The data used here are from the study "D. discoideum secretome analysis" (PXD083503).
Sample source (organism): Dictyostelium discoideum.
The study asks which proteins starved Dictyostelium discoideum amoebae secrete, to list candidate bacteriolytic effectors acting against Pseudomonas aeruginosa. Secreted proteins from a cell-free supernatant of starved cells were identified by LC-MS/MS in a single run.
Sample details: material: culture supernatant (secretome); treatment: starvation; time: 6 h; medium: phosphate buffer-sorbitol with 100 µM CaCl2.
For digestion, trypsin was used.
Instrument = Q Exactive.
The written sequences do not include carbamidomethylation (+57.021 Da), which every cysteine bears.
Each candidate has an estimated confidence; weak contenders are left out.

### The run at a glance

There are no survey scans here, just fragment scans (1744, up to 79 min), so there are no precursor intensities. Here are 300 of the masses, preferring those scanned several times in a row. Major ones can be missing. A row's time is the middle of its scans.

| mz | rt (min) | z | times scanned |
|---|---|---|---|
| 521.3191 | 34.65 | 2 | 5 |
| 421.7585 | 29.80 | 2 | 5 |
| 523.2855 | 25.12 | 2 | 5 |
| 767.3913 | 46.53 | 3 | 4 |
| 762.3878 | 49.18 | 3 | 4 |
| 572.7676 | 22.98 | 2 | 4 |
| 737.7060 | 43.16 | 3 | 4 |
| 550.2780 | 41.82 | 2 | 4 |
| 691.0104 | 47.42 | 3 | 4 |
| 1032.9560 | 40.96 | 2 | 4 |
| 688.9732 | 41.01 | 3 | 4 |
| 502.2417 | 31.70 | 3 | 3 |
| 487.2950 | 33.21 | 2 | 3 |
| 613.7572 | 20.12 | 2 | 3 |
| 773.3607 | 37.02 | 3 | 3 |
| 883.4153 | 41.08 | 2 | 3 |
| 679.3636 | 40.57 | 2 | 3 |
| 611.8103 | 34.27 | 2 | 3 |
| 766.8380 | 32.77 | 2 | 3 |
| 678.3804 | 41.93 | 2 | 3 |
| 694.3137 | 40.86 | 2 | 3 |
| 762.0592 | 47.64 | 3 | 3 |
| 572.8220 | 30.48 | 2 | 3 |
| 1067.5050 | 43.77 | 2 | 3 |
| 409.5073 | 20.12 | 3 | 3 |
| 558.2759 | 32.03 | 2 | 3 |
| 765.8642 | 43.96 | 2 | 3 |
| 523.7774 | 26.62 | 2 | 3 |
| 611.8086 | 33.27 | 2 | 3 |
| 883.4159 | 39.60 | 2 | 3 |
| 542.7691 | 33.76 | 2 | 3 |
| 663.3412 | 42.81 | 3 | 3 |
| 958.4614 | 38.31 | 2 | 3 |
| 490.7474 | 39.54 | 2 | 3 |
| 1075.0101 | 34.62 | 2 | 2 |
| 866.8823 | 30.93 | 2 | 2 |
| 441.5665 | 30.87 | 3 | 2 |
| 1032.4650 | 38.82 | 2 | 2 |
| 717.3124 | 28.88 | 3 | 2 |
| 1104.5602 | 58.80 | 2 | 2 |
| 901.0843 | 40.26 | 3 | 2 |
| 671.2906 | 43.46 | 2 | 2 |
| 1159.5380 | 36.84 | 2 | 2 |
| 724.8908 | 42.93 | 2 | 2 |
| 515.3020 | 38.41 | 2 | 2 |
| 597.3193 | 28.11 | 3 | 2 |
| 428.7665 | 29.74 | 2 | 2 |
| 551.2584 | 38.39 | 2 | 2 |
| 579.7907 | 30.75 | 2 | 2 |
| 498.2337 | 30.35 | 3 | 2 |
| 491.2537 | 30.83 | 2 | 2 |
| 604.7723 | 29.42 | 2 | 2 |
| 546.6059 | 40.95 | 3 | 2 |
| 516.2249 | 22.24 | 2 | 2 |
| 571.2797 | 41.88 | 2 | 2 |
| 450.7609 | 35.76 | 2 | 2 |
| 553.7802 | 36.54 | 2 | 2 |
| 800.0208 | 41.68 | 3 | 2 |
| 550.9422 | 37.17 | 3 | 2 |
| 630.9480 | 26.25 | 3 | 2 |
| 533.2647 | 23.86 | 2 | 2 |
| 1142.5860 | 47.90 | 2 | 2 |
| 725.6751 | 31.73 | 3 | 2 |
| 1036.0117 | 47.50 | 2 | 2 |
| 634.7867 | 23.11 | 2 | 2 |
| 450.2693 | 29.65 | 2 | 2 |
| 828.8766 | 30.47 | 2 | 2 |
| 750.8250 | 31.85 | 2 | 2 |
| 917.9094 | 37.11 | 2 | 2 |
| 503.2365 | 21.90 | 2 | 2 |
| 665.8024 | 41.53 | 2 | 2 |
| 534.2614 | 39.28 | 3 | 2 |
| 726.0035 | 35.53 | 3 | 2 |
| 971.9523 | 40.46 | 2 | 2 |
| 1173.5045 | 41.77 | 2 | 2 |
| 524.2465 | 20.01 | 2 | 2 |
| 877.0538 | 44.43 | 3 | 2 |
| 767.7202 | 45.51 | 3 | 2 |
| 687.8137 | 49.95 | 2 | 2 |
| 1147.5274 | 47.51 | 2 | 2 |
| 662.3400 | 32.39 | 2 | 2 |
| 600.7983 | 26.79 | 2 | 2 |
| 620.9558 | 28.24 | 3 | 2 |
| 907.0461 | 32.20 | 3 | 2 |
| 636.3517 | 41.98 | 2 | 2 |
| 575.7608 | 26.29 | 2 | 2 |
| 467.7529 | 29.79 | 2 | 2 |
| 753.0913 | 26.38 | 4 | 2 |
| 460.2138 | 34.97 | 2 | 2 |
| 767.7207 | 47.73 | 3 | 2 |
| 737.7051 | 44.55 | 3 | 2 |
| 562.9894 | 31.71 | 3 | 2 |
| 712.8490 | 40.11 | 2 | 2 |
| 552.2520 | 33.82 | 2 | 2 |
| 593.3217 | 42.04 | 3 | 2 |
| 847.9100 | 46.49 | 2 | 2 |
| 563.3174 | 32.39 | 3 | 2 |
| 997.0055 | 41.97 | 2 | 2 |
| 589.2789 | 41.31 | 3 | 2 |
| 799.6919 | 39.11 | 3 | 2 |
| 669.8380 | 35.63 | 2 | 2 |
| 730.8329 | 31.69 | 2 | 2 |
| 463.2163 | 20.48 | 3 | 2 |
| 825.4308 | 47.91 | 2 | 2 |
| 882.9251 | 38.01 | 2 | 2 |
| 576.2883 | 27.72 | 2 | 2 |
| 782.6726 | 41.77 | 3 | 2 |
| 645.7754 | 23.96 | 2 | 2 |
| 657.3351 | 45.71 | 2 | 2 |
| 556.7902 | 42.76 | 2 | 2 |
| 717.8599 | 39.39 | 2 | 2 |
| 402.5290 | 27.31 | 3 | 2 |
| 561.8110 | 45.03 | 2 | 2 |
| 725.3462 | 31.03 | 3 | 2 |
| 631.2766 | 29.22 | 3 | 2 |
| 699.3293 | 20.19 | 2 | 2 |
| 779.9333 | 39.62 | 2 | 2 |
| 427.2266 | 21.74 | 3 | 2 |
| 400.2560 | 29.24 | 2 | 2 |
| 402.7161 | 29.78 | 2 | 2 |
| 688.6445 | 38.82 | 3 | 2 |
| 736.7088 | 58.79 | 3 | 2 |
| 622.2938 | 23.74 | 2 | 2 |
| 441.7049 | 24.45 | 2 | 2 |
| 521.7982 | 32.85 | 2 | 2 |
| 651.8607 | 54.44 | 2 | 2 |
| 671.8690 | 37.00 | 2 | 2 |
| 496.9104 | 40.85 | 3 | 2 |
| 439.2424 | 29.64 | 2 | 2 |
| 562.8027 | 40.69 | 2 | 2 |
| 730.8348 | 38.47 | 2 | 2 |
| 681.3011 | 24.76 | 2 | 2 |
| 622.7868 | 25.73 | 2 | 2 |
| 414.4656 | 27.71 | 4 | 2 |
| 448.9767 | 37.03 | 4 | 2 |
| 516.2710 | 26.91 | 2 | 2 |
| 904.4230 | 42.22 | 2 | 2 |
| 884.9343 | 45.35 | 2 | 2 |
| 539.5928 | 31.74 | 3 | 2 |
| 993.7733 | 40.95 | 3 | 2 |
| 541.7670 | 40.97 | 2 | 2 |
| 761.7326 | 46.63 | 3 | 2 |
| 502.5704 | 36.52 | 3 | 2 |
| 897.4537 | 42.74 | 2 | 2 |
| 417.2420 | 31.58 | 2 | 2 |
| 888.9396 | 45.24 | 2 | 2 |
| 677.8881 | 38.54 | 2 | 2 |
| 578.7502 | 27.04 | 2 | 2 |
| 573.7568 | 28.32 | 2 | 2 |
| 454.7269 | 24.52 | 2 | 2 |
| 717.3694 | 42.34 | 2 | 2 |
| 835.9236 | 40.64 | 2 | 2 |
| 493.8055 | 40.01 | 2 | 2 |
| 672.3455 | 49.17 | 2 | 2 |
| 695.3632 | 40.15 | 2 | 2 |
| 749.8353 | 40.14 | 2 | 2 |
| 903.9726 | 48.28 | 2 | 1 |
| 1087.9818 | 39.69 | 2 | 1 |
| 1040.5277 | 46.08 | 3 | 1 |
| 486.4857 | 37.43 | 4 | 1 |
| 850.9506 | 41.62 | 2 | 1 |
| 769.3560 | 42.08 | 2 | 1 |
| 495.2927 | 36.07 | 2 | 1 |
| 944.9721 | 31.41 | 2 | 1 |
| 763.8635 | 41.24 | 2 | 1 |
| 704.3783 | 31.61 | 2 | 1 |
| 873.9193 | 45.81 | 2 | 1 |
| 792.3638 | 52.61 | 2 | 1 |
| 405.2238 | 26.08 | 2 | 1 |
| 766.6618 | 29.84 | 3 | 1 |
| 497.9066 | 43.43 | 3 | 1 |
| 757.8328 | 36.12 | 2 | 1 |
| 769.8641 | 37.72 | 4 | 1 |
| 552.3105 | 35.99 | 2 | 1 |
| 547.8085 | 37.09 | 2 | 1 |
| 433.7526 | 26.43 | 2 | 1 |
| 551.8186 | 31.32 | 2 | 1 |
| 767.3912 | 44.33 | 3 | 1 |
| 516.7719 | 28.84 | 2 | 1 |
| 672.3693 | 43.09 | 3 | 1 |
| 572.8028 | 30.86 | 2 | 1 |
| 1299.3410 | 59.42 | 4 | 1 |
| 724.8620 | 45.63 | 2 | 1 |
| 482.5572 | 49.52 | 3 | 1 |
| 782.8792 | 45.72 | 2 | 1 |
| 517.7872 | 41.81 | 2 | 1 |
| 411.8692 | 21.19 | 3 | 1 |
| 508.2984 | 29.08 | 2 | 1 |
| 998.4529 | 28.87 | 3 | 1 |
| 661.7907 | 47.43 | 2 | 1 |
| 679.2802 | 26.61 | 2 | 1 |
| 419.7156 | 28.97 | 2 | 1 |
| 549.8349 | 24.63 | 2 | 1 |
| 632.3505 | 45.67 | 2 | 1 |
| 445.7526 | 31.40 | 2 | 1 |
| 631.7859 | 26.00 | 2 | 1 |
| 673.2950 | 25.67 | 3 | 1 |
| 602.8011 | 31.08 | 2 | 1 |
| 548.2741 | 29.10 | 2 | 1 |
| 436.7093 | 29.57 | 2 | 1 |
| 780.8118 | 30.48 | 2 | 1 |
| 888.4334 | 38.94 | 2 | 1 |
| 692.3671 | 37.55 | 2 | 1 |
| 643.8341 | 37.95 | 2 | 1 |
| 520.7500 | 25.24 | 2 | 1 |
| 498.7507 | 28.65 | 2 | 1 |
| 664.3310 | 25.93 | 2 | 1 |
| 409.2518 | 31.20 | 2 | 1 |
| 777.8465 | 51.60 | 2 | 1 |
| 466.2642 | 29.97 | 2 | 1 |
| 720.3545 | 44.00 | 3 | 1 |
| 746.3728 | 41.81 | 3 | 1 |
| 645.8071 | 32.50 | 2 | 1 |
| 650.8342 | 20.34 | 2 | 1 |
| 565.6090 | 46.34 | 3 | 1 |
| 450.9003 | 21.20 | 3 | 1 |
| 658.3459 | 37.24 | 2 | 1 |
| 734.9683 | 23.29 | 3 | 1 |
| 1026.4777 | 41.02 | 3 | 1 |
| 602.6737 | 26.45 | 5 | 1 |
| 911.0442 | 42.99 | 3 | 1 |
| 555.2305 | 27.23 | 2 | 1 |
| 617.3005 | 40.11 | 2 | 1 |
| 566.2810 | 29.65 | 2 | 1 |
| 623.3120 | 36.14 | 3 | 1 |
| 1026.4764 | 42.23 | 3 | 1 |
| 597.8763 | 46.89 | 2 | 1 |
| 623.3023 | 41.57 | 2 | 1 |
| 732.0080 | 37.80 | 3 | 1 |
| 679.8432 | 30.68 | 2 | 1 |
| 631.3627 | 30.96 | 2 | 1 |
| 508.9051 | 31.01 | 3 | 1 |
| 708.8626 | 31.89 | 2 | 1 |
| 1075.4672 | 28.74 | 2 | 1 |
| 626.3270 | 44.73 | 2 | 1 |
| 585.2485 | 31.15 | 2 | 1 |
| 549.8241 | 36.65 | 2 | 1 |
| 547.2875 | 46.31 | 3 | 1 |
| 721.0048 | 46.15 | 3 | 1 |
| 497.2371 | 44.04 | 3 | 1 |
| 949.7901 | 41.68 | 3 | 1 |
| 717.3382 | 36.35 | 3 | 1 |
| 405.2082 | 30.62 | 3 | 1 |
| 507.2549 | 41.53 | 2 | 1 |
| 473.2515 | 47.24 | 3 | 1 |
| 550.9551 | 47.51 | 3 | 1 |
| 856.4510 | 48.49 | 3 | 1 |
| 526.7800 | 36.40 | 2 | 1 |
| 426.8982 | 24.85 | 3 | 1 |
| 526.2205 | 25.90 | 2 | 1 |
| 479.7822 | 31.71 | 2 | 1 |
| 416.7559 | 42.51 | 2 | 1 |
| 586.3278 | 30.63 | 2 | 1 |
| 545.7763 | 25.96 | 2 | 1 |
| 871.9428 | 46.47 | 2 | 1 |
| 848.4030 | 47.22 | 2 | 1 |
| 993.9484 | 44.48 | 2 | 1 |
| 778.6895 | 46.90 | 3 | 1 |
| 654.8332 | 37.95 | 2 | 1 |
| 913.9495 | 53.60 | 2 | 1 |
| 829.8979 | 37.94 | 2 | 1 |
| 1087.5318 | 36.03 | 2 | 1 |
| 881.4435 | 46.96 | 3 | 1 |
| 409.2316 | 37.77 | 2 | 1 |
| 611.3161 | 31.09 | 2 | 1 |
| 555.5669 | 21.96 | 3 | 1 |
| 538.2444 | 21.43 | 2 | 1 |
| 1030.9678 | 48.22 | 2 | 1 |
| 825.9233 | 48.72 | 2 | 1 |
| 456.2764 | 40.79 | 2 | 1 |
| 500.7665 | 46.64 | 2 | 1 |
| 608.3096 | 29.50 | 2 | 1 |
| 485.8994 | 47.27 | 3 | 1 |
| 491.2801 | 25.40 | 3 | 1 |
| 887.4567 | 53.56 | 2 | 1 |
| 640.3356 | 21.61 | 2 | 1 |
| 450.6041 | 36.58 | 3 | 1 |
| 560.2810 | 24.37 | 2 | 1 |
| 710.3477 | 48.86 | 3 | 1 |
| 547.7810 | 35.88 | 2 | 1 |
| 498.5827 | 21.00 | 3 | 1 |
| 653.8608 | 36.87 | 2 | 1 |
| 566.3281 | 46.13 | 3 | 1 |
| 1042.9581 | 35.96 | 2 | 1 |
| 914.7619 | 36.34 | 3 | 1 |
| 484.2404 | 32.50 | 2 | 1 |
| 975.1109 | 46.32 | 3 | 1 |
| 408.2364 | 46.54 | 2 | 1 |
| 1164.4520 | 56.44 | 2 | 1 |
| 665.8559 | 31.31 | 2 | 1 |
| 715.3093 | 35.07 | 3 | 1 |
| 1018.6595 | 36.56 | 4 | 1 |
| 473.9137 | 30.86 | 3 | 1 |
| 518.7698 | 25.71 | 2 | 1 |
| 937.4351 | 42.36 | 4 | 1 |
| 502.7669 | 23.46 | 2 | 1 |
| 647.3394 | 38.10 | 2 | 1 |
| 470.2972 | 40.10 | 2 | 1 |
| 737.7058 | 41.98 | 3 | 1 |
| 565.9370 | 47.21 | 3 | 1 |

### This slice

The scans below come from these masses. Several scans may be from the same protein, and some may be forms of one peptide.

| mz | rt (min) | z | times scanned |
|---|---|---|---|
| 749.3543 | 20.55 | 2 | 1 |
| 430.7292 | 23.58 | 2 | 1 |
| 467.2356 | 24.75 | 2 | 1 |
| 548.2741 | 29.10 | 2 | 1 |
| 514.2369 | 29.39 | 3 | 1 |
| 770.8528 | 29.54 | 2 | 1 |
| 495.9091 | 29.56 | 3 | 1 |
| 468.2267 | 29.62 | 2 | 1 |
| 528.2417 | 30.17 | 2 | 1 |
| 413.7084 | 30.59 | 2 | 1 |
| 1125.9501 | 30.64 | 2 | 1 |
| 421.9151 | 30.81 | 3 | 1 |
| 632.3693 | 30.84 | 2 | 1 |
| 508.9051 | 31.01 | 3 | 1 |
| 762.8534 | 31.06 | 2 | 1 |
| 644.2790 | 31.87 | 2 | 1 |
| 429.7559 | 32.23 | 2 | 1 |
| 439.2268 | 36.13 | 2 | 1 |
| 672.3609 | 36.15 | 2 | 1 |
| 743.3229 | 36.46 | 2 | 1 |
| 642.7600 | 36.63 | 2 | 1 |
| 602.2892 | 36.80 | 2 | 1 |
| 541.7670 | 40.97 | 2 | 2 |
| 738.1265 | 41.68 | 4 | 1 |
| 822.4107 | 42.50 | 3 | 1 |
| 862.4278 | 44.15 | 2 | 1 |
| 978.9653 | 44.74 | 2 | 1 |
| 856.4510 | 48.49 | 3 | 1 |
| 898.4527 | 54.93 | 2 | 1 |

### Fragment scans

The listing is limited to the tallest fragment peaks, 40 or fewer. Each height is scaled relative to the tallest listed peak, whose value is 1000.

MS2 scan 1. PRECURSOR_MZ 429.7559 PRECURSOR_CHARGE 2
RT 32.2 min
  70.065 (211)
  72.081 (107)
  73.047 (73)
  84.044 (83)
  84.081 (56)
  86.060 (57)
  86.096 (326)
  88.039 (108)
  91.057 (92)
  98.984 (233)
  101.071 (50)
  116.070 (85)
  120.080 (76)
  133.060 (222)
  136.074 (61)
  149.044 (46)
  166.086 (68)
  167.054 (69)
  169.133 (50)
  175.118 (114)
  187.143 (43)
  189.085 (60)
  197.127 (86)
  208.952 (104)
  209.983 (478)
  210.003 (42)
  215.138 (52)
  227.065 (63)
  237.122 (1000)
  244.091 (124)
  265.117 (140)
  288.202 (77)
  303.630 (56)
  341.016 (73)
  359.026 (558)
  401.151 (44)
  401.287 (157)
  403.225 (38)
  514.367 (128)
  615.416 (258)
Possible identities:
1. LTNEILR: low
2. QESLILR: very low
3. QESIIIR: very low
Matched peaks, taking the likeliest candidate: 175.118 [y1], 288.202 [y2], 401.287 [y3], 215.138 [b2], 197.127 [b2-H2O], 187.143 [a2], 84.044 [immonium E-H2O], 86.096 [immonium L/I]

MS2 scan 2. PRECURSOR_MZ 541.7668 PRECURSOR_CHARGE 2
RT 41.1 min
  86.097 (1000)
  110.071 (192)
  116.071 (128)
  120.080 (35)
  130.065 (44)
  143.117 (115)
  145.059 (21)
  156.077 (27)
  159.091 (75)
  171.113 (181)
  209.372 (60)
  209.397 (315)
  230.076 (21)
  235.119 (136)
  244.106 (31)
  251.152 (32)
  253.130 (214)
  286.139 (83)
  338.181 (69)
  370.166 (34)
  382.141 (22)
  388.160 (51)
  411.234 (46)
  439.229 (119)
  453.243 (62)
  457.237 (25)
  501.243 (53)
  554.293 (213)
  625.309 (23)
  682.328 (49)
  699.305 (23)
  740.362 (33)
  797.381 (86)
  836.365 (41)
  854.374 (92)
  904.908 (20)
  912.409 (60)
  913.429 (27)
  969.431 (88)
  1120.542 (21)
Possible identities:
1. LGDGWTSIHP: very high
Protein: Uncharacterized protein (DDB_G0274465, Q86HR3)
Matched peaks: 116.071 [y1], 253.130 [y2], 453.243 [y4], 554.293 [y5], 740.362 [y6], 797.381 [y7], 912.409 [y8], 969.431 [y9], 171.113 [b2], 286.139 [b3], 235.119 [y2-H2O], 699.305 [b7-H2O], 143.117 [a2], 230.076 [int GDG], 244.106 [int GW], 338.181 [int SIH], 439.229 [int TSIH], 86.097 [immonium L/I], 110.071 [immonium H], 159.091 [immonium W]

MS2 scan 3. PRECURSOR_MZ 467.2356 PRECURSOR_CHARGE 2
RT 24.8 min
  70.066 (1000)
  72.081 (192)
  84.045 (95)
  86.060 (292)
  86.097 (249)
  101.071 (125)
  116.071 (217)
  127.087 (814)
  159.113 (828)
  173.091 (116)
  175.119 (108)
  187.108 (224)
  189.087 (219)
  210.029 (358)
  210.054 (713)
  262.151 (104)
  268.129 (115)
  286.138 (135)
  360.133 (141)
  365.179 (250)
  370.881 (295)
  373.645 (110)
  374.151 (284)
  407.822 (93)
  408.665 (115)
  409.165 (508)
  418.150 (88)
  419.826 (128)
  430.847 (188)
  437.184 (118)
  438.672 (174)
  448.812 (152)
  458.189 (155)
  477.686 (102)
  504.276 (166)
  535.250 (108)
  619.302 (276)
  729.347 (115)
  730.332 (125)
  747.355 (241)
Possible identities:
1. SVQDELSR: very high
Protein: NPC1 protein (npcA, Q9TVK6)
Matched peaks: 175.119 [y1], 262.151 [y2], 504.276 [y4], 619.302 [y5], 747.355 [y6], 187.108 [b2], 729.347 [y6-H2O], 730.332 [y6-NH3], 365.179 [y6-H2O++], 159.113 [a2], 72.081 [immonium V], 84.045 [immonium E-H2O], 86.097 [immonium L/I], 101.071 [immonium Q]

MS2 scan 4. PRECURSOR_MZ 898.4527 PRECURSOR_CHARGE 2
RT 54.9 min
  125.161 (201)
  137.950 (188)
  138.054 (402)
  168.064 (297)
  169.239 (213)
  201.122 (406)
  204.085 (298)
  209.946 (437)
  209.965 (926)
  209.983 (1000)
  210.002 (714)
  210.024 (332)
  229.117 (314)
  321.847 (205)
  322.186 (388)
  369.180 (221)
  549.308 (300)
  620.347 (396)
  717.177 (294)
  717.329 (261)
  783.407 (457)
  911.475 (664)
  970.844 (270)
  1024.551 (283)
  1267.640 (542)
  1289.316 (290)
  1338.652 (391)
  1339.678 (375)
Possible identities:
1. DLASAADQLQYANIFR: very high
Protein: Uncharacterized protein (DDB_G0268828, Q55EM4)
Matched peaks: 322.186 [y2], 549.308 [y4], 620.347 [y5], 783.407 [y6], 911.475 [y7], 1024.551 [y8], 1267.640 [y10], 1338.652 [y11], 229.117 [b2], 369.180 [b4-H2O], 201.122 [a2]

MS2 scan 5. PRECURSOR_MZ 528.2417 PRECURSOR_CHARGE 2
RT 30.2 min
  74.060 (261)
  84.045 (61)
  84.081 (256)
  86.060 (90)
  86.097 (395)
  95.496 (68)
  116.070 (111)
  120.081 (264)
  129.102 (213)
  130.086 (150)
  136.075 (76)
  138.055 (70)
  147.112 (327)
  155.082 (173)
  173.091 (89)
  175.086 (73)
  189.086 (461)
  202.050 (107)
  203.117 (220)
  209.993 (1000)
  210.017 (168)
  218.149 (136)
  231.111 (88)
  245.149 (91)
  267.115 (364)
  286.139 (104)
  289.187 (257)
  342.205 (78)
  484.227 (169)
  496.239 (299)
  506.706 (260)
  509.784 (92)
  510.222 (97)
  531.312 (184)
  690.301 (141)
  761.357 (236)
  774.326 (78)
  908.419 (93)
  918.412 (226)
Possible identities:
1. M[Oxidation]FDDLEAAK: high
Protein: Calreticulin (crtA, Q23858)
Matched peaks: 147.112 [y1], 218.149 [y2], 289.187 [y3], 531.312 [y5], 761.357 [y7], 129.102 [y1-H2O], 130.086 [y1-NH3], 231.111 [b2-CH4SO], 774.326 [b7-CH4SO], 267.115 [a2], 496.239 [prec-CH4SO++], 84.045 [immonium E-H2O], 84.081 [immonium K-NH3], 86.097 [immonium L/I], 120.081 [immonium F]

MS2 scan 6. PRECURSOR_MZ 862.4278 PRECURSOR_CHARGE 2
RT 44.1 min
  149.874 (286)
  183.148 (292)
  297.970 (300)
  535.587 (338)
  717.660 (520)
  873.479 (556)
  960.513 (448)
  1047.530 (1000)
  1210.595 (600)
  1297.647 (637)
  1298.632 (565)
Possible identities:
1. TDPLSYSSPLNSISSR: high
Protein: Phospholipase B-like protein G (plbG, Q55FN1)
Matched peaks: 873.479 [y8], 960.513 [y9], 1047.530 [y10], 1210.595 [y11], 1297.647 [y12]

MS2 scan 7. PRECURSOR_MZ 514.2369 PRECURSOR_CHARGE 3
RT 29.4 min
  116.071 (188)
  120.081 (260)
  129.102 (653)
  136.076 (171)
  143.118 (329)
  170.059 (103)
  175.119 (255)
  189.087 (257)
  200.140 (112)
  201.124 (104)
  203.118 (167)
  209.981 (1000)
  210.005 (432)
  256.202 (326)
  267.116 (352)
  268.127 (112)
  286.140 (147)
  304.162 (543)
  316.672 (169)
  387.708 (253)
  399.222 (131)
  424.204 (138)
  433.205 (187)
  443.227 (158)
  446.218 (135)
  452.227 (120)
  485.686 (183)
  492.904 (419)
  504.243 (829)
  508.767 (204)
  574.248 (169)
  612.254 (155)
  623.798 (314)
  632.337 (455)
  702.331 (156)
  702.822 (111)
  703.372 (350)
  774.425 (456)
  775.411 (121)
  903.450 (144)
Possible identities:
1. M[Oxidation]FDDLEAAKAEER: very high
Protein: Calreticulin (crtA, Q23858)
Matched peaks: 175.119 [y1], 304.162 [y2], 433.205 [y3], 504.243 [y4], 632.337 [y5], 316.672 [y5++], 703.372 [y6], 387.708 [y7++], 903.450 [y8], 452.227 [y8++], 508.767 [y9++], 623.798 [y11++], 443.227 [y8-H2O++], 574.248 [b5-CH4SO], 267.116 [a2], 492.904 [prec-CH4SO+++], 200.140 [int AK], 120.081 [immonium F]

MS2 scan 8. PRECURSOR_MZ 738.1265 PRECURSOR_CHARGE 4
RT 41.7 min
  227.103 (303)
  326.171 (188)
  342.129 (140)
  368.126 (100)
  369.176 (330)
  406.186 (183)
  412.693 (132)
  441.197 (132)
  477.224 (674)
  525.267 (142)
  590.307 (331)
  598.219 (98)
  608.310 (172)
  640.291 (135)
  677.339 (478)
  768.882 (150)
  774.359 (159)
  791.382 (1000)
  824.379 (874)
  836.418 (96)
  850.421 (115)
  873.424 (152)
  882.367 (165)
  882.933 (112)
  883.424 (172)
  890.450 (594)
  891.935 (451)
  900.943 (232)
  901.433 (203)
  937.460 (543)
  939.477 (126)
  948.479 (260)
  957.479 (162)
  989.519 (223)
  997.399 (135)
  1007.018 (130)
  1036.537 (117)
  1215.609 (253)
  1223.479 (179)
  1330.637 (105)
Possible identities:
1. EINKVETDQLTHQYTLVISPDNTYK: high
Protein: Calreticulin (crtA, Q23858)
Matched peaks: 525.267 [y4], 640.291 [y5], 369.176 [y6++], 824.379 [y7], 412.693 [y7++], 937.460 [y8], 1036.537 [y9], 890.450 [y15++], 768.882 [b13++], 850.421 [b14++], 900.943 [b15++], 957.479 [b16++], 1007.018 [b17++], 891.935 [b15-H2O++], 948.479 [b16-H2O++]
Probable co-eluting peptide: GYM[Oxidation]ETGQVDPEVVNSIACAR, charge 3, m/z 738.01; its peaks: 368.126 [b3], 406.186 [y3], 477.224 [y4], 590.307 [y5], 598.219 [b5], 677.339 [y6], 791.382 [y7], 882.367 [b8], 989.519 [y9], 997.399 [b9], 1215.609 [y11], 1330.637 [y12]

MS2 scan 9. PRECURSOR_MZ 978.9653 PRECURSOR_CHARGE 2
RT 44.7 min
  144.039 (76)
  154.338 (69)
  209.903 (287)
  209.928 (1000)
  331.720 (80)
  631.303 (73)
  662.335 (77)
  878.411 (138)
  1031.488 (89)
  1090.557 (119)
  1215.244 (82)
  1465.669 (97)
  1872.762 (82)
Possible identities:
1. SGSIFNNM[Oxidation]IVTDSVEEAK: low
Protein: Calreticulin (crtA, Q23858), if the peptide is right
Matched peaks: 662.335 [y6], 878.411 [y8], 1090.557 [y10], 1465.669 [y13]

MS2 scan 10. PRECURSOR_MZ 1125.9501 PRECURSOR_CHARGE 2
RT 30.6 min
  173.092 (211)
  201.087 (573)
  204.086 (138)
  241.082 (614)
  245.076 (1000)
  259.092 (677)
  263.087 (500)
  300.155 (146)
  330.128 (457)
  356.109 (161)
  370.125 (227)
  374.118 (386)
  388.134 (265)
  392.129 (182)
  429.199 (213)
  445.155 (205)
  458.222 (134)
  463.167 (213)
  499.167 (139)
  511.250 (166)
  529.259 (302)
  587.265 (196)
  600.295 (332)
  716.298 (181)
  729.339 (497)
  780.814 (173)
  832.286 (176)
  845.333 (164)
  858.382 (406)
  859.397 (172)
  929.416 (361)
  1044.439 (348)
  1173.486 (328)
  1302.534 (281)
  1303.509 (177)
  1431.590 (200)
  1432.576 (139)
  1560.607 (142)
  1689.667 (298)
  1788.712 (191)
Possible identities:
1. AAEKEAEEADEEEEEVAEED: very high
Protein: Calreticulin (crtA, Q23858)
Matched peaks: 263.087 [y2], 392.129 [y3], 463.167 [y4], 529.259 [b5], 600.295 [b6], 729.339 [b7], 858.382 [b8], 929.416 [b9], 1044.439 [b10], 1173.486 [b11], 1302.534 [b12], 1431.590 [b13], 716.298 [b13++], 1560.607 [b14], 780.814 [b14++], 1689.667 [b15], 845.333 [b15++], 1788.712 [b16], 245.076 [y2-H2O], 374.118 [y3-H2O], 445.155 [y4-H2O], 511.250 [b5-H2O], 173.092 [int AE-CO], 201.087 [int AE], 241.082 [int EE-H2O], 259.092 [int EE], 300.155 [int EVA], 330.128 [int EAE], 370.125 [int EEE-H2O], 388.134 [int EEE], 429.199 [int EEVA], 458.222 [int AEKE]

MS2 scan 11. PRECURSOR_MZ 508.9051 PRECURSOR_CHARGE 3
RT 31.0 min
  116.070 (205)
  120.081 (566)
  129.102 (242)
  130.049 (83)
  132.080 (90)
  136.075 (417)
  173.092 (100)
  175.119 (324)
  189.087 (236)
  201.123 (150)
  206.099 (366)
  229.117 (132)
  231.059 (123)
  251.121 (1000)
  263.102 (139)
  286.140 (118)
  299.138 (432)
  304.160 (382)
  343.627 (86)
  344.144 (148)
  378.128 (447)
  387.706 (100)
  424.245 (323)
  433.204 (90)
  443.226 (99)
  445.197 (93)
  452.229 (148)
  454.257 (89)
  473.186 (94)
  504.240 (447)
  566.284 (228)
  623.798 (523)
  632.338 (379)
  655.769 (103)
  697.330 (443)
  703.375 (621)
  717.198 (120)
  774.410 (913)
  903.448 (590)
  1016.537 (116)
Compared with scan 7, this peptide measures about 16.00 Da lighter. Recurring here: scan 7's y3, y4, y5, y6, y7++, y8, y8++ and y11++.
Possible identities:
1. MFDDLEAAKAEER: very high
Protein: Calreticulin (crtA, Q23858)
Matched peaks: 175.119 [y1], 304.160 [y2], 433.204 [y3], 504.240 [y4], 632.338 [y5], 703.375 [y6], 774.410 [y7], 387.706 [y7++], 903.448 [y8], 452.229 [y8++], 1016.537 [y9], 566.284 [y10++], 623.798 [y11++], 697.330 [y12++], 443.226 [y8-H2O++], 251.121 [a2], 201.123 [int DL-CO], 229.117 [int DL], 231.059 [int DD], 263.102 [int FD], 344.144 [int DDL], 378.128 [int FDD], 473.186 [int DDLE], 120.081 [immonium F]

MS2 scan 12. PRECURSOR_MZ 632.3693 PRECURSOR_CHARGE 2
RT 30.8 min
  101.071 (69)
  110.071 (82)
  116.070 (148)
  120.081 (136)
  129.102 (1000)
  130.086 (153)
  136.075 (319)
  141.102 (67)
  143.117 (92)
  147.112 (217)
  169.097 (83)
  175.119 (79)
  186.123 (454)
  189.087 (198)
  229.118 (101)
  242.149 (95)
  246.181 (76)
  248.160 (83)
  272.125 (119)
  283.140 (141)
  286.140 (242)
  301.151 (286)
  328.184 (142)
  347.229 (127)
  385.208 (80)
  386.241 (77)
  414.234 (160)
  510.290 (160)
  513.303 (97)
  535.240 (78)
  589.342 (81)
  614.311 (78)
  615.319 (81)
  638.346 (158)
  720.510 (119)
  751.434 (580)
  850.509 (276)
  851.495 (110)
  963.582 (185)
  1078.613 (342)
Possible identities:
1. GKDLVLQYTVK: very high
Protein: Calreticulin (crtA, Q23858)
Matched peaks: 147.112 [y1], 246.181 [y2], 347.229 [y3], 510.290 [y4], 638.346 [y5], 751.434 [y6], 850.509 [y7], 963.582 [y8], 1078.613 [y9], 186.123 [b2], 301.151 [b3], 414.234 [b4], 513.303 [b5], 129.102 [y1-H2O], 130.086 [y1-NH3], 169.097 [b2-NH3], 283.140 [b3-H2O], 386.241 [a4], 229.118 [int DL], 242.149 [int LQ], 328.184 [int DLV], 101.071 [immonium Q], 136.075 [immonium Y]

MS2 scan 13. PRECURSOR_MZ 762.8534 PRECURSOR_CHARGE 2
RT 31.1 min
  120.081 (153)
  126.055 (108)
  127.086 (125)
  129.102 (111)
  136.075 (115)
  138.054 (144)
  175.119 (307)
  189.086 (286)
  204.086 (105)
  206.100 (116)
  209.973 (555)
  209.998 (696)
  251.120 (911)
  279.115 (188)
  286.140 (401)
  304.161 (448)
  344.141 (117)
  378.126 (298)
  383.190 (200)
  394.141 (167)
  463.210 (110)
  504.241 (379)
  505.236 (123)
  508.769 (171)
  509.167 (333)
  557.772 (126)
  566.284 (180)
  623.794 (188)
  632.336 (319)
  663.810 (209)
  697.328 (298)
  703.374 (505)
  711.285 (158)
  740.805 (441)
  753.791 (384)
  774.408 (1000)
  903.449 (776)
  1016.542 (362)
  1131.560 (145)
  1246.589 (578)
The same neutral mass as scan 11, in a different charge state and at about the same time. Recurring here: that scan's y5, y6, y7, y8, y9, y10++, y11++ and y12++.
Possible identities:
1. MFDDLEAAKAEER: very high
Protein: Calreticulin (crtA, Q23858)
Matched peaks: 175.119 [y1], 304.161 [y2], 504.241 [y4], 632.336 [y5], 703.374 [y6], 774.408 [y7], 903.449 [y8], 1016.542 [y9], 508.769 [y9++], 1131.560 [y10], 566.284 [y10++], 1246.589 [y11], 623.794 [y11++], 697.328 [y12++], 279.115 [b2], 394.141 [b3], 509.167 [b4], 557.772 [y10-NH3++], 251.120 [a2], 344.141 [int DDL], 378.126 [int FDD], 120.081 [immonium F]

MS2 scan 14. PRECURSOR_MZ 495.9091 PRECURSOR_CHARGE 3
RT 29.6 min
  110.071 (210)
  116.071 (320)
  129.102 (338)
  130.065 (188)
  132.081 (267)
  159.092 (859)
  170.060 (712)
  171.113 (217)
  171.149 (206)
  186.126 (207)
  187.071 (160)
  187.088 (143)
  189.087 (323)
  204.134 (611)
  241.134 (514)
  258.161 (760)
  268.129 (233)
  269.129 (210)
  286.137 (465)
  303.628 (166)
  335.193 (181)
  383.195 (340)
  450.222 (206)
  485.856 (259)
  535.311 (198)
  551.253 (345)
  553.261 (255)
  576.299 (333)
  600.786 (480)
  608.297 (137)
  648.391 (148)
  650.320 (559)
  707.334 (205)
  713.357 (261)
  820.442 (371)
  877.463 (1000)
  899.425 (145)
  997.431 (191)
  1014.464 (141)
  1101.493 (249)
Possible identities:
1. WVVSDWHKEDGK: very high
Protein: Calreticulin (crtA, Q23858)
Matched peaks: 204.134 [y2], 576.299 [y5], 713.357 [y6], 450.222 [y7++], 1014.464 [y8], 1101.493 [y9], 551.253 [y9++], 600.786 [y10++], 650.320 [y11++], 129.102 [y1-H2O], 997.431 [y8-NH3], 258.161 [a2], 110.071 [immonium H], 159.092 [immonium W]

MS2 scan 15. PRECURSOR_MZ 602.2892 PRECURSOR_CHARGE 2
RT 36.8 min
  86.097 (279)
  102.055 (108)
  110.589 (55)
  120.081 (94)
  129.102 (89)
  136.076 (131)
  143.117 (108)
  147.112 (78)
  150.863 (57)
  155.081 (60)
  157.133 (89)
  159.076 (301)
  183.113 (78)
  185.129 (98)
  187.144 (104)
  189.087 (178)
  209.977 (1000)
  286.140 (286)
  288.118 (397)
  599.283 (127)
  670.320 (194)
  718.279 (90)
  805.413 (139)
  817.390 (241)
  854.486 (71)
Possible identities:
1. TGEVFASYAMK: very high
Protein: Tyrosine specific protein phosphatases domain-containing protein (DDB_G0283851, Q54QF3)
Matched peaks: 147.112 [y1], 599.283 [y5], 670.320 [y6], 817.390 [y7], 159.076 [b2], 288.118 [b3], 129.102 [y1-H2O], 286.140 [int GEV], 102.055 [immonium E], 120.081 [immonium F], 136.076 [immonium Y]

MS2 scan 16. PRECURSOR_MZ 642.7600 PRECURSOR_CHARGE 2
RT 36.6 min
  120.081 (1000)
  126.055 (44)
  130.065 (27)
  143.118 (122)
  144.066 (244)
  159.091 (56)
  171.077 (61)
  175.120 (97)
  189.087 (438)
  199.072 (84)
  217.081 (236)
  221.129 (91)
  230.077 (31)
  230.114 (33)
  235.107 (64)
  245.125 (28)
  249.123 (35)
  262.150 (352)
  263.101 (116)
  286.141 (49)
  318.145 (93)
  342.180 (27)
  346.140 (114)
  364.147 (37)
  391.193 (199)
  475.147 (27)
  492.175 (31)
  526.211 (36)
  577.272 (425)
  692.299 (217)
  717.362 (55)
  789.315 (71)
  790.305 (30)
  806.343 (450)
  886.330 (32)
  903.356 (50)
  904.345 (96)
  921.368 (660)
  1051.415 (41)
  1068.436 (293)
Possible identities:
1. DTFDNDWESR: very high
Protein: Calreticulin (crtA, Q23858)
Matched peaks: 175.120 [y1], 262.150 [y2], 391.193 [y3], 577.272 [y4], 692.299 [y5], 806.343 [y6], 921.368 [y7], 1068.436 [y8], 217.081 [b2], 364.147 [b3], 245.125 [y2-NH3], 789.315 [y6-NH3], 903.356 [y7-H2O], 904.345 [y7-NH3], 1051.415 [y8-NH3], 526.211 [y8-NH3++], 199.072 [b2-H2O], 346.140 [b3-H2O], 189.087 [a2], 221.129 [int TF-CO], 230.077 [int DN], 235.107 [int FD-CO], 249.123 [int TF], 263.101 [int FD], 492.175 [int FDND], 120.081 [immonium F], 159.091 [immonium W]

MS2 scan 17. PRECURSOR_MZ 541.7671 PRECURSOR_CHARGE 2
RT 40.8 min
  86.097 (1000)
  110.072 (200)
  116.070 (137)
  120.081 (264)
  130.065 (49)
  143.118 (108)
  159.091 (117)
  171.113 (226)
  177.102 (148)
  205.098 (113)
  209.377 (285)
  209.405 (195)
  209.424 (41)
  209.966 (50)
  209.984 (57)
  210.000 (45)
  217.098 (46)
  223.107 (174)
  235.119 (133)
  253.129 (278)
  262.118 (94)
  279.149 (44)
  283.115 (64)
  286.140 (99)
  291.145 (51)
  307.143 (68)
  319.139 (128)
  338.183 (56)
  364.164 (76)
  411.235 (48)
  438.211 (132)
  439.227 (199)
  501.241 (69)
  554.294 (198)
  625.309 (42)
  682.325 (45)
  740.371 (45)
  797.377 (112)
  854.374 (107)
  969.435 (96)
The same precursor as scan 2 and at about the same time. The peaks in common include that scan's b2, b3, y1, y2, y5, y6 and y9.
Possible identities:
1. LGDGWTSIHP: very high
Protein: Uncharacterized protein (DDB_G0274465, Q86HR3)
Matched peaks: 116.070 [y1], 253.129 [y2], 554.294 [y5], 740.371 [y6], 969.435 [y9], 171.113 [b2], 286.140 [b3], 235.119 [y2-H2O], 143.118 [a2], 338.183 [int SIH], 439.227 [int TSIH], 86.097 [immonium L/I], 110.072 [immonium H], 159.091 [immonium W]

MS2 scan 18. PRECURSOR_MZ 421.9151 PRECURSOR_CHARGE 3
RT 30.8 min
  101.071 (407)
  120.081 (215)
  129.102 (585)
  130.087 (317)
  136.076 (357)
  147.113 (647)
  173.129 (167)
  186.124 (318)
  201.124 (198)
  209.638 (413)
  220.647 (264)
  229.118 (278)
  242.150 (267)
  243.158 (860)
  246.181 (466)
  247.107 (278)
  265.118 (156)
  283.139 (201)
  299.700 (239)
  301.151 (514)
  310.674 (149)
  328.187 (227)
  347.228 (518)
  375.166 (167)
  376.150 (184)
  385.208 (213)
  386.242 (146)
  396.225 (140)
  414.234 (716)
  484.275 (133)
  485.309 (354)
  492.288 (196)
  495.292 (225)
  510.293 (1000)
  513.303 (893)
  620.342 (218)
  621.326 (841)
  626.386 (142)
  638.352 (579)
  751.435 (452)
The same neutral mass as scan 12, in a different charge state and at about the same time. The peaks in common include scan 12's b4, b5, y1, y2, y3, y4, y5 and y6.
Possible identities:
1. GKDLVLQYTVK: very high
Protein: Calreticulin (crtA, Q23858)
Matched peaks: 147.113 [y1], 246.181 [y2], 347.228 [y3], 510.293 [y4], 638.352 [y5], 751.435 [y6], 186.124 [b2], 301.151 [b3], 414.234 [b4], 513.303 [b5], 626.386 [b6], 129.102 [y1-H2O], 130.087 [y1-NH3], 620.342 [y5-H2O], 621.326 [y5-NH3], 310.674 [y5-H2O++], 283.139 [b3-H2O], 396.225 [b4-H2O], 495.292 [b5-H2O], 386.242 [a4], 485.309 [a5], 173.129 [int TV-CO], 201.124 [int TV], 229.118 [int DL], 242.150 [int LQ], 247.107 [int YT-H2O], 265.118 [int YT], 328.187 [int DLV], 101.071 [immonium Q], 136.076 [immonium Y]

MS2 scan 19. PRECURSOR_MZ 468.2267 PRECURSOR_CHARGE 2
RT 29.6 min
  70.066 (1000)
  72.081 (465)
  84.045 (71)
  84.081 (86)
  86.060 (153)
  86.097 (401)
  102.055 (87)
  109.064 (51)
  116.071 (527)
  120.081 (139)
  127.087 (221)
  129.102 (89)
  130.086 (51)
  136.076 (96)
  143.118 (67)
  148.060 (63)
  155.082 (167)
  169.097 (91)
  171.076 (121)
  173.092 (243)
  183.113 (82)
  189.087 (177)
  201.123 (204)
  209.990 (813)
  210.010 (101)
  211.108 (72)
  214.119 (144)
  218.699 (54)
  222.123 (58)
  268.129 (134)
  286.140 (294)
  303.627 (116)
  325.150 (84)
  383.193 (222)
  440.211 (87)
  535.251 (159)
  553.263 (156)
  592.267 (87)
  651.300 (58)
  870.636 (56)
Possible identities: not identified

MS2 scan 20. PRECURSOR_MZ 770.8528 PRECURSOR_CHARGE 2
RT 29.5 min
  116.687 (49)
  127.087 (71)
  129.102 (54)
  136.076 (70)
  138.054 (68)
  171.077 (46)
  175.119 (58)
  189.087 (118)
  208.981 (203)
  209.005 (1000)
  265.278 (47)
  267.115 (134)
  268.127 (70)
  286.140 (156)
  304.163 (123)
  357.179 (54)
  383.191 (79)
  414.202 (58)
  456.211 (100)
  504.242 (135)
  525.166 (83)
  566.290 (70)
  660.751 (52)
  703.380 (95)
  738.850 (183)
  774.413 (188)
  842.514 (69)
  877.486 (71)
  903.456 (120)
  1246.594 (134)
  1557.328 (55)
Same neutral mass as scan 7, at another charge and at about the same time. The peaks in common include scan 7's y1, y2, y4, y6 and y8.
Possible identities:
1. M[Oxidation]FDDLEAAKAEER: very high
Protein: Calreticulin (crtA, Q23858)
Matched peaks: 175.119 [y1], 304.163 [y2], 504.242 [y4], 703.380 [y6], 774.413 [y7], 903.456 [y8], 566.290 [y10++], 1246.594 [y11], 525.166 [b4], 267.115 [a2], 738.850 [prec-CH4SO++]

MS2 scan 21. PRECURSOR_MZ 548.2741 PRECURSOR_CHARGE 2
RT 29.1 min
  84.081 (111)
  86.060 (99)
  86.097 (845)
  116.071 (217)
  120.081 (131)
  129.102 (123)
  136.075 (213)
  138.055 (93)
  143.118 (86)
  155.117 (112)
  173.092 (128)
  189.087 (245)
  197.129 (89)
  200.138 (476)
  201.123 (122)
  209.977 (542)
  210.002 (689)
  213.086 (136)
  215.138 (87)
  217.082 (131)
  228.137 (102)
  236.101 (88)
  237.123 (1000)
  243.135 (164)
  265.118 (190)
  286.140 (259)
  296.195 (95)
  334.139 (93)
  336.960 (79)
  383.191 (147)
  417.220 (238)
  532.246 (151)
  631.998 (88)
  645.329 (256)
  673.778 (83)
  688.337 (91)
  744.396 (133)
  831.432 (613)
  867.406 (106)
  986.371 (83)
Possible identities:
1. TYSVLDNGAR: very high
Protein: Uncharacterized protein (DDB_G0268828, Q55EM4)
Matched peaks: 417.220 [y4], 532.246 [y5], 645.329 [y6], 744.396 [y7], 831.432 [y8], 265.118 [b2], 334.139 [b3-H2O], 237.123 [a2], 86.097 [immonium L/I], 136.075 [immonium Y]

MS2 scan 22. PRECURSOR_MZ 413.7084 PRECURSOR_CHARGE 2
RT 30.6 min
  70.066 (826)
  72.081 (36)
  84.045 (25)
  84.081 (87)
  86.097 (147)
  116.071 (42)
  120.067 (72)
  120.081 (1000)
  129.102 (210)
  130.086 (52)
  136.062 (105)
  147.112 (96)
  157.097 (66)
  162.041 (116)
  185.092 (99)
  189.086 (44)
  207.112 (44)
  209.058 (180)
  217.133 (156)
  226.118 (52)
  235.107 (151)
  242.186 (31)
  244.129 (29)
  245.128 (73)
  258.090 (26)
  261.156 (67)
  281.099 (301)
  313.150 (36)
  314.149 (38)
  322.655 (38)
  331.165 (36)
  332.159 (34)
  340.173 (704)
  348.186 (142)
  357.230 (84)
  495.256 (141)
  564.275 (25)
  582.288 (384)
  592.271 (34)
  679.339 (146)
Possible identities:
1. FPSFSNK: very high
Protein: Calreticulin (crtA, Q23858)
Matched peaks: 147.112 [y1], 261.156 [y2], 348.186 [y3], 495.256 [y4], 582.288 [y5], 679.339 [y6], 340.173 [y6++], 245.128 [b2], 332.159 [b3], 129.102 [y1-H2O], 130.086 [y1-NH3], 244.129 [y2-NH3], 564.275 [y5-H2O], 314.149 [b3-H2O], 217.133 [a2], 157.097 [int PS-CO], 185.092 [int PS], 207.112 [int SF-CO], 235.107 [int SF], 70.066 [immonium P], 84.081 [immonium K-NH3], 120.081 [immonium F]

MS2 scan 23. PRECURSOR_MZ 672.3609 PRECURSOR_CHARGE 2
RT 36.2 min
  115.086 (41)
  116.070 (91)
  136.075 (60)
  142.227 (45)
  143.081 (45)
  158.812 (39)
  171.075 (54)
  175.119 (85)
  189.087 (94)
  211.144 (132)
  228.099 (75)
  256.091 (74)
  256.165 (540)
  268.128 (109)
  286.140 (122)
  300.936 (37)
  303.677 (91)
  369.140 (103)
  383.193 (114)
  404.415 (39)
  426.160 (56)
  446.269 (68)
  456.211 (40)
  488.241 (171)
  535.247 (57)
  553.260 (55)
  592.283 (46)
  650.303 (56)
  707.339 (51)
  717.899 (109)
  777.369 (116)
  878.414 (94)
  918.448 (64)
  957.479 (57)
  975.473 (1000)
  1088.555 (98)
Possible identities:
1. AAILPTSEDSLAR: very high
Protein: NPC1 protein (npcA, Q9TVK6)
Matched peaks: 175.119 [y1], 446.269 [y4], 777.369 [y7], 878.414 [y8], 975.473 [y9], 488.241 [y9++], 1088.555 [y10], 143.081 [b2], 256.165 [b3], 115.086 [a2], 171.075 [int TS-H2O], 189.087 [int TS], 211.144 [int LP], 268.128 [int PTS-H2O], 286.140 [int PTS]

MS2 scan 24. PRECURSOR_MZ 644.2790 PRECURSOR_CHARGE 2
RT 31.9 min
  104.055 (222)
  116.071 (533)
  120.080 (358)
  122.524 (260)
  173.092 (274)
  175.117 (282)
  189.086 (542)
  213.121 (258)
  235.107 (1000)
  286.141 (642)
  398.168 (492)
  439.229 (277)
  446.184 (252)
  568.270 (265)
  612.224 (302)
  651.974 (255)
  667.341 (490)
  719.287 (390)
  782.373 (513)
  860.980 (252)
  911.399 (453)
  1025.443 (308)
Possible identities:
1. DFNEDVEYTR: very high
Protein: Esterase/lipase/thioesterase domain-containing protein (DDB_G0283915, Q54QE7)
Matched peaks: 175.117 [y1], 439.229 [y3], 568.270 [y4], 667.341 [y5], 782.373 [y6], 911.399 [y7], 1025.443 [y8], 235.107 [a2], 120.080 [immonium F]

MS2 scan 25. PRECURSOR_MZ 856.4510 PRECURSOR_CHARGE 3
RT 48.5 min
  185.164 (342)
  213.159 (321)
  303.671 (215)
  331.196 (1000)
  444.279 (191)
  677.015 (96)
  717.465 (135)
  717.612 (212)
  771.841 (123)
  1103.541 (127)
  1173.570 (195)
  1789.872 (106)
Possible identities:
1. VLVDNKEIQAGNLADDWELLPSK: low
Protein: Calreticulin (crtA, Q23858), if the peptide is right
Matched peaks: 331.196 [y3], 444.279 [y4], 1173.570 [y10], 213.159 [b2], 185.164 [a2]

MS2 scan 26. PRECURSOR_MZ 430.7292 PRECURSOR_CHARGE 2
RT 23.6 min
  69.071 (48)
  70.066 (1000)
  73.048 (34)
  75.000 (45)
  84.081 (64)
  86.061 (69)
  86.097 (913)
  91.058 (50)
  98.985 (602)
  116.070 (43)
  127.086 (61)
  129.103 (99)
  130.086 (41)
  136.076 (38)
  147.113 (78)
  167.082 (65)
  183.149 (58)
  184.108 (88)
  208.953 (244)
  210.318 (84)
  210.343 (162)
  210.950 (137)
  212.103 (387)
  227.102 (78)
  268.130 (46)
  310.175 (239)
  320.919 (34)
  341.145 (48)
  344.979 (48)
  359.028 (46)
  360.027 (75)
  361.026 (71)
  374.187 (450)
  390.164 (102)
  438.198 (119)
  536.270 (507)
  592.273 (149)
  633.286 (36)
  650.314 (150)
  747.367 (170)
Possible identities:
1. IPNPEYK: very high
Protein: Calreticulin (crtA, Q23858)
Matched peaks: 147.113 [y1], 310.175 [y2], 536.270 [y4], 650.314 [y5], 747.367 [y6], 374.187 [y6++], 129.103 [y1-H2O], 130.086 [y1-NH3], 633.286 [y5-NH3], 183.149 [a2], 184.108 [int PN-CO], 212.103 [int PN], 227.102 [int PE], 341.145 [int NPE], 390.164 [int PEY], 438.198 [int PNPE], 70.066 [immonium P], 84.081 [immonium K-NH3], 86.097 [immonium L/I], 136.076 [immonium Y]

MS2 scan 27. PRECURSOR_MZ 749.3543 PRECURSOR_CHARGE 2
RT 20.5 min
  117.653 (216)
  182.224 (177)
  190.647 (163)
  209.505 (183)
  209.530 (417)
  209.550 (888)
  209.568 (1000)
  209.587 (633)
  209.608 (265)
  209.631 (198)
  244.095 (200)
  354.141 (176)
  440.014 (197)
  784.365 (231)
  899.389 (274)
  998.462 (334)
Possible identities:
1. NEQKVDCGGSYIK: high
Protein: Calreticulin (crtA, Q23858)
Matched peaks: 784.365 [y7], 899.389 [y8], 998.462 [y9], 244.095 [b2], 354.141 [b3-H2O]

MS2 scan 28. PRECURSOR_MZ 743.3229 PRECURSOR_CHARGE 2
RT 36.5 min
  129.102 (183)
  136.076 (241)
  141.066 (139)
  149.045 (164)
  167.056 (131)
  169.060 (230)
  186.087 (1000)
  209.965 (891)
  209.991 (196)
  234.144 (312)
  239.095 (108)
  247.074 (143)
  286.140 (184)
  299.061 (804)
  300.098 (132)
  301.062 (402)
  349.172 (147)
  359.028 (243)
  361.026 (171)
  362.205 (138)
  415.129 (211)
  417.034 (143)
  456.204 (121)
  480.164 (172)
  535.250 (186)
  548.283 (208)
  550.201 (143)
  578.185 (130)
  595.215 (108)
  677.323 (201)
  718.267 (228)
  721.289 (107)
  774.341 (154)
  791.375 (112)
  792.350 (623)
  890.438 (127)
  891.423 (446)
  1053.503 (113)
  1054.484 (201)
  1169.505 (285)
Possible identities: no reliable match

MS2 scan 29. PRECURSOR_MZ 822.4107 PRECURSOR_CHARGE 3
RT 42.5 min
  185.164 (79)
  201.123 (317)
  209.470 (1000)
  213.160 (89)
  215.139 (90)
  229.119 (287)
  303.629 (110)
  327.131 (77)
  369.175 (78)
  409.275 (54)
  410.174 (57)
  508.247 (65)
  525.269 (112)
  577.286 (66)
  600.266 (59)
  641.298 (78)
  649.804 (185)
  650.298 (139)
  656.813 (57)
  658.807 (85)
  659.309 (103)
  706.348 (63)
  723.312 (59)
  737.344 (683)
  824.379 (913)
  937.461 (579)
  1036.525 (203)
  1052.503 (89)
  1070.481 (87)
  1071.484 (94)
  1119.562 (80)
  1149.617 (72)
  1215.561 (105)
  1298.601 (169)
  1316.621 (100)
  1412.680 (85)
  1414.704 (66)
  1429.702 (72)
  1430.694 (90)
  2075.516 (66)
Relative to scan 8, the neutral mass is about 484.27 Da lighter. Shared peaks include that scan's y4, y6++, y7, y8 and y9. Shifted by that mass, divided by the ion's charge: scan 8's b15++ to 658.807 (b11++ here).
Possible identities:
1. VETDQLTHQYTLVISPDNTYK: high
Protein: Calreticulin (crtA, Q23858)
Matched peaks: 525.269 [y4], 737.344 [y6], 369.175 [y6++], 824.379 [y7], 937.461 [y8], 1036.525 [y9], 1149.617 [y10], 229.119 [b2], 1052.503 [b9], 1215.561 [b10], 1316.621 [b11], 658.807 [b11++], 1429.702 [b12], 508.247 [y4-NH3], 1298.601 [b11-H2O], 649.804 [b11-H2O++], 650.298 [b11-NH3++], 1412.680 [b12-NH3], 706.348 [b12-H2O++], 201.123 [a2], 185.164 [int LV-CO], 213.160 [int LV], 215.139 [int LT], 327.131 [int PDN], 659.309 [b11++ 13C], 1430.694 [b12 13C]

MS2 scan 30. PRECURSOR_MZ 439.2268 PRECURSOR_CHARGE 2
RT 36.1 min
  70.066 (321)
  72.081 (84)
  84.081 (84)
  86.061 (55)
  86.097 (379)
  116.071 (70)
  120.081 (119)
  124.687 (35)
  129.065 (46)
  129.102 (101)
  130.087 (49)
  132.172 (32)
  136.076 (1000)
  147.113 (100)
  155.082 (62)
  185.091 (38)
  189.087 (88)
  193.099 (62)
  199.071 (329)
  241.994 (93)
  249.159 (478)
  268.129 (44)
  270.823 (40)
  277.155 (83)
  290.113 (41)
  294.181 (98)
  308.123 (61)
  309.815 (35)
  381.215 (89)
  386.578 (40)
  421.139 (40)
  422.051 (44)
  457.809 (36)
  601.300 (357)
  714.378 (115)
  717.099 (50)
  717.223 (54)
Possible identities:
1. YLGYSFK: high
Protein: Tyrosine specific protein phosphatases domain-containing protein (DDB_G0283851, Q54QF3)
Matched peaks: 147.113 [y1], 294.181 [y2], 381.215 [y3], 601.300 [y5], 714.378 [y6], 277.155 [b2], 129.102 [y1-H2O], 130.087 [y1-NH3], 249.159 [a2], 290.113 [int GYS-H2O], 308.123 [int GYS], 84.081 [immonium K-NH3], 86.097 [immonium L/I], 120.081 [immonium F], 136.076 [immonium Y]

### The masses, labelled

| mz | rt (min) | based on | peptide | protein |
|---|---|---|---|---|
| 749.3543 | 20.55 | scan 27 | NEQKVDCGGSYIK | crtA |
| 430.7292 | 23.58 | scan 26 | IPNPEYK | crtA |
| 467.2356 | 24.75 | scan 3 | SVQDELSR | npcA |
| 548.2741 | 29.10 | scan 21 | TYSVLDNGAR | Uncharacterized protein (Q55EM4) |
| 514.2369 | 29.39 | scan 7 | M[Oxidation]FDDLEAAKAEER | crtA |
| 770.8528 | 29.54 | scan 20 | M[Oxidation]FDDLEAAKAEER | crtA |
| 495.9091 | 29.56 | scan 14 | WVVSDWHKEDGK | crtA |
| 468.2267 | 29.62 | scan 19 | no label | - |
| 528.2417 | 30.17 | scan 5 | M[Oxidation]FDDLEAAK | crtA |
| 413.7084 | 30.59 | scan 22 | FPSFSNK | crtA |
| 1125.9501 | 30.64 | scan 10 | AAEKEAEEADEEEEEVAEED | crtA |
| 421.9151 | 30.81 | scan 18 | GKDLVLQYTVK | crtA |
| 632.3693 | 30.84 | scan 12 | GKDLVLQYTVK | crtA |
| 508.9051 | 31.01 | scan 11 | MFDDLEAAKAEER | crtA |
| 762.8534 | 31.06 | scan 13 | MFDDLEAAKAEER | crtA |
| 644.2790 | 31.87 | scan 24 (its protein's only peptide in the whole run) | DFNEDVEYTR | Esterase/lipase/thioesterase domain-containing protein (Q54QE7) (rests on one peptide) |
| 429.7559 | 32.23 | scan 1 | LTNEILR (only a guess) | - |
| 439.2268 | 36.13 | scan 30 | YLGYSFK | Tyrosine specific protein phosphatases domain-containing protein (Q54QF3) |
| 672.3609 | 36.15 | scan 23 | AAILPTSEDSLAR | npcA |
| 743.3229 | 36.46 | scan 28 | no label | - |
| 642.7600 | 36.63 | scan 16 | DTFDNDWESR | crtA |
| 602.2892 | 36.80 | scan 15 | TGEVFASYAMK | Tyrosine specific protein phosphatases domain-containing protein (Q54QF3) |
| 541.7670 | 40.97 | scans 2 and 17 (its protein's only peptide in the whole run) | LGDGWTSIHP | Uncharacterized protein (Q86HR3) (rests on one peptide) |
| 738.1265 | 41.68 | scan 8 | EINKVETDQLTHQYTLVISPDNTYK | crtA |
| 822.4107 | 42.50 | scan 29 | VETDQLTHQYTLVISPDNTYK | crtA |
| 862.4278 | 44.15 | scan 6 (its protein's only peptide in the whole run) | TDPLSYSSPLNSISSR | plbG (rests on one peptide) |
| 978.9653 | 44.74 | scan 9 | SGSIFNNM[Oxidation]IVTDSVEEAK (uncertain) | crtA, if the peptide is right |
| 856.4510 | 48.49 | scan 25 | VLVDNKEIQAGNLADDWELLPSK (uncertain) | crtA, if the peptide is right |
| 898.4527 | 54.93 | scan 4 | DLASAADQLQYANIFR | Uncharacterized protein (Q55EM4) |

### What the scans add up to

- Scans 3 and 23: 2 peptides of NPC1 protein (npcA, Q9TVK6). These scans cover residues 651-658 and 770-782 of its 1342 residues.
- Scans 4 and 21: 2 peptides of Uncharacterized protein (DDB_G0268828, Q55EM4). These scans cover residues 45-60 and 140-149 of its 152 residues.
- Scans 5, 7, 8, 10, 11, 12, 13, 14, 16, 18, 20, 22, 26, 27 and 29: 11 peptides of Calreticulin (crtA, Q23858). These scans cover residues 25-46, 81-111, 159-183, 281-287, 358-370 and 382-401 of its 424 residues. Scans 9 and 25 may belong here too.
- Scans 15 and 30: 2 peptides of Tyrosine specific protein phosphatases domain-containing protein (DDB_G0283851, Q54QF3). These scans cover residues 186-203 of its 249 residues.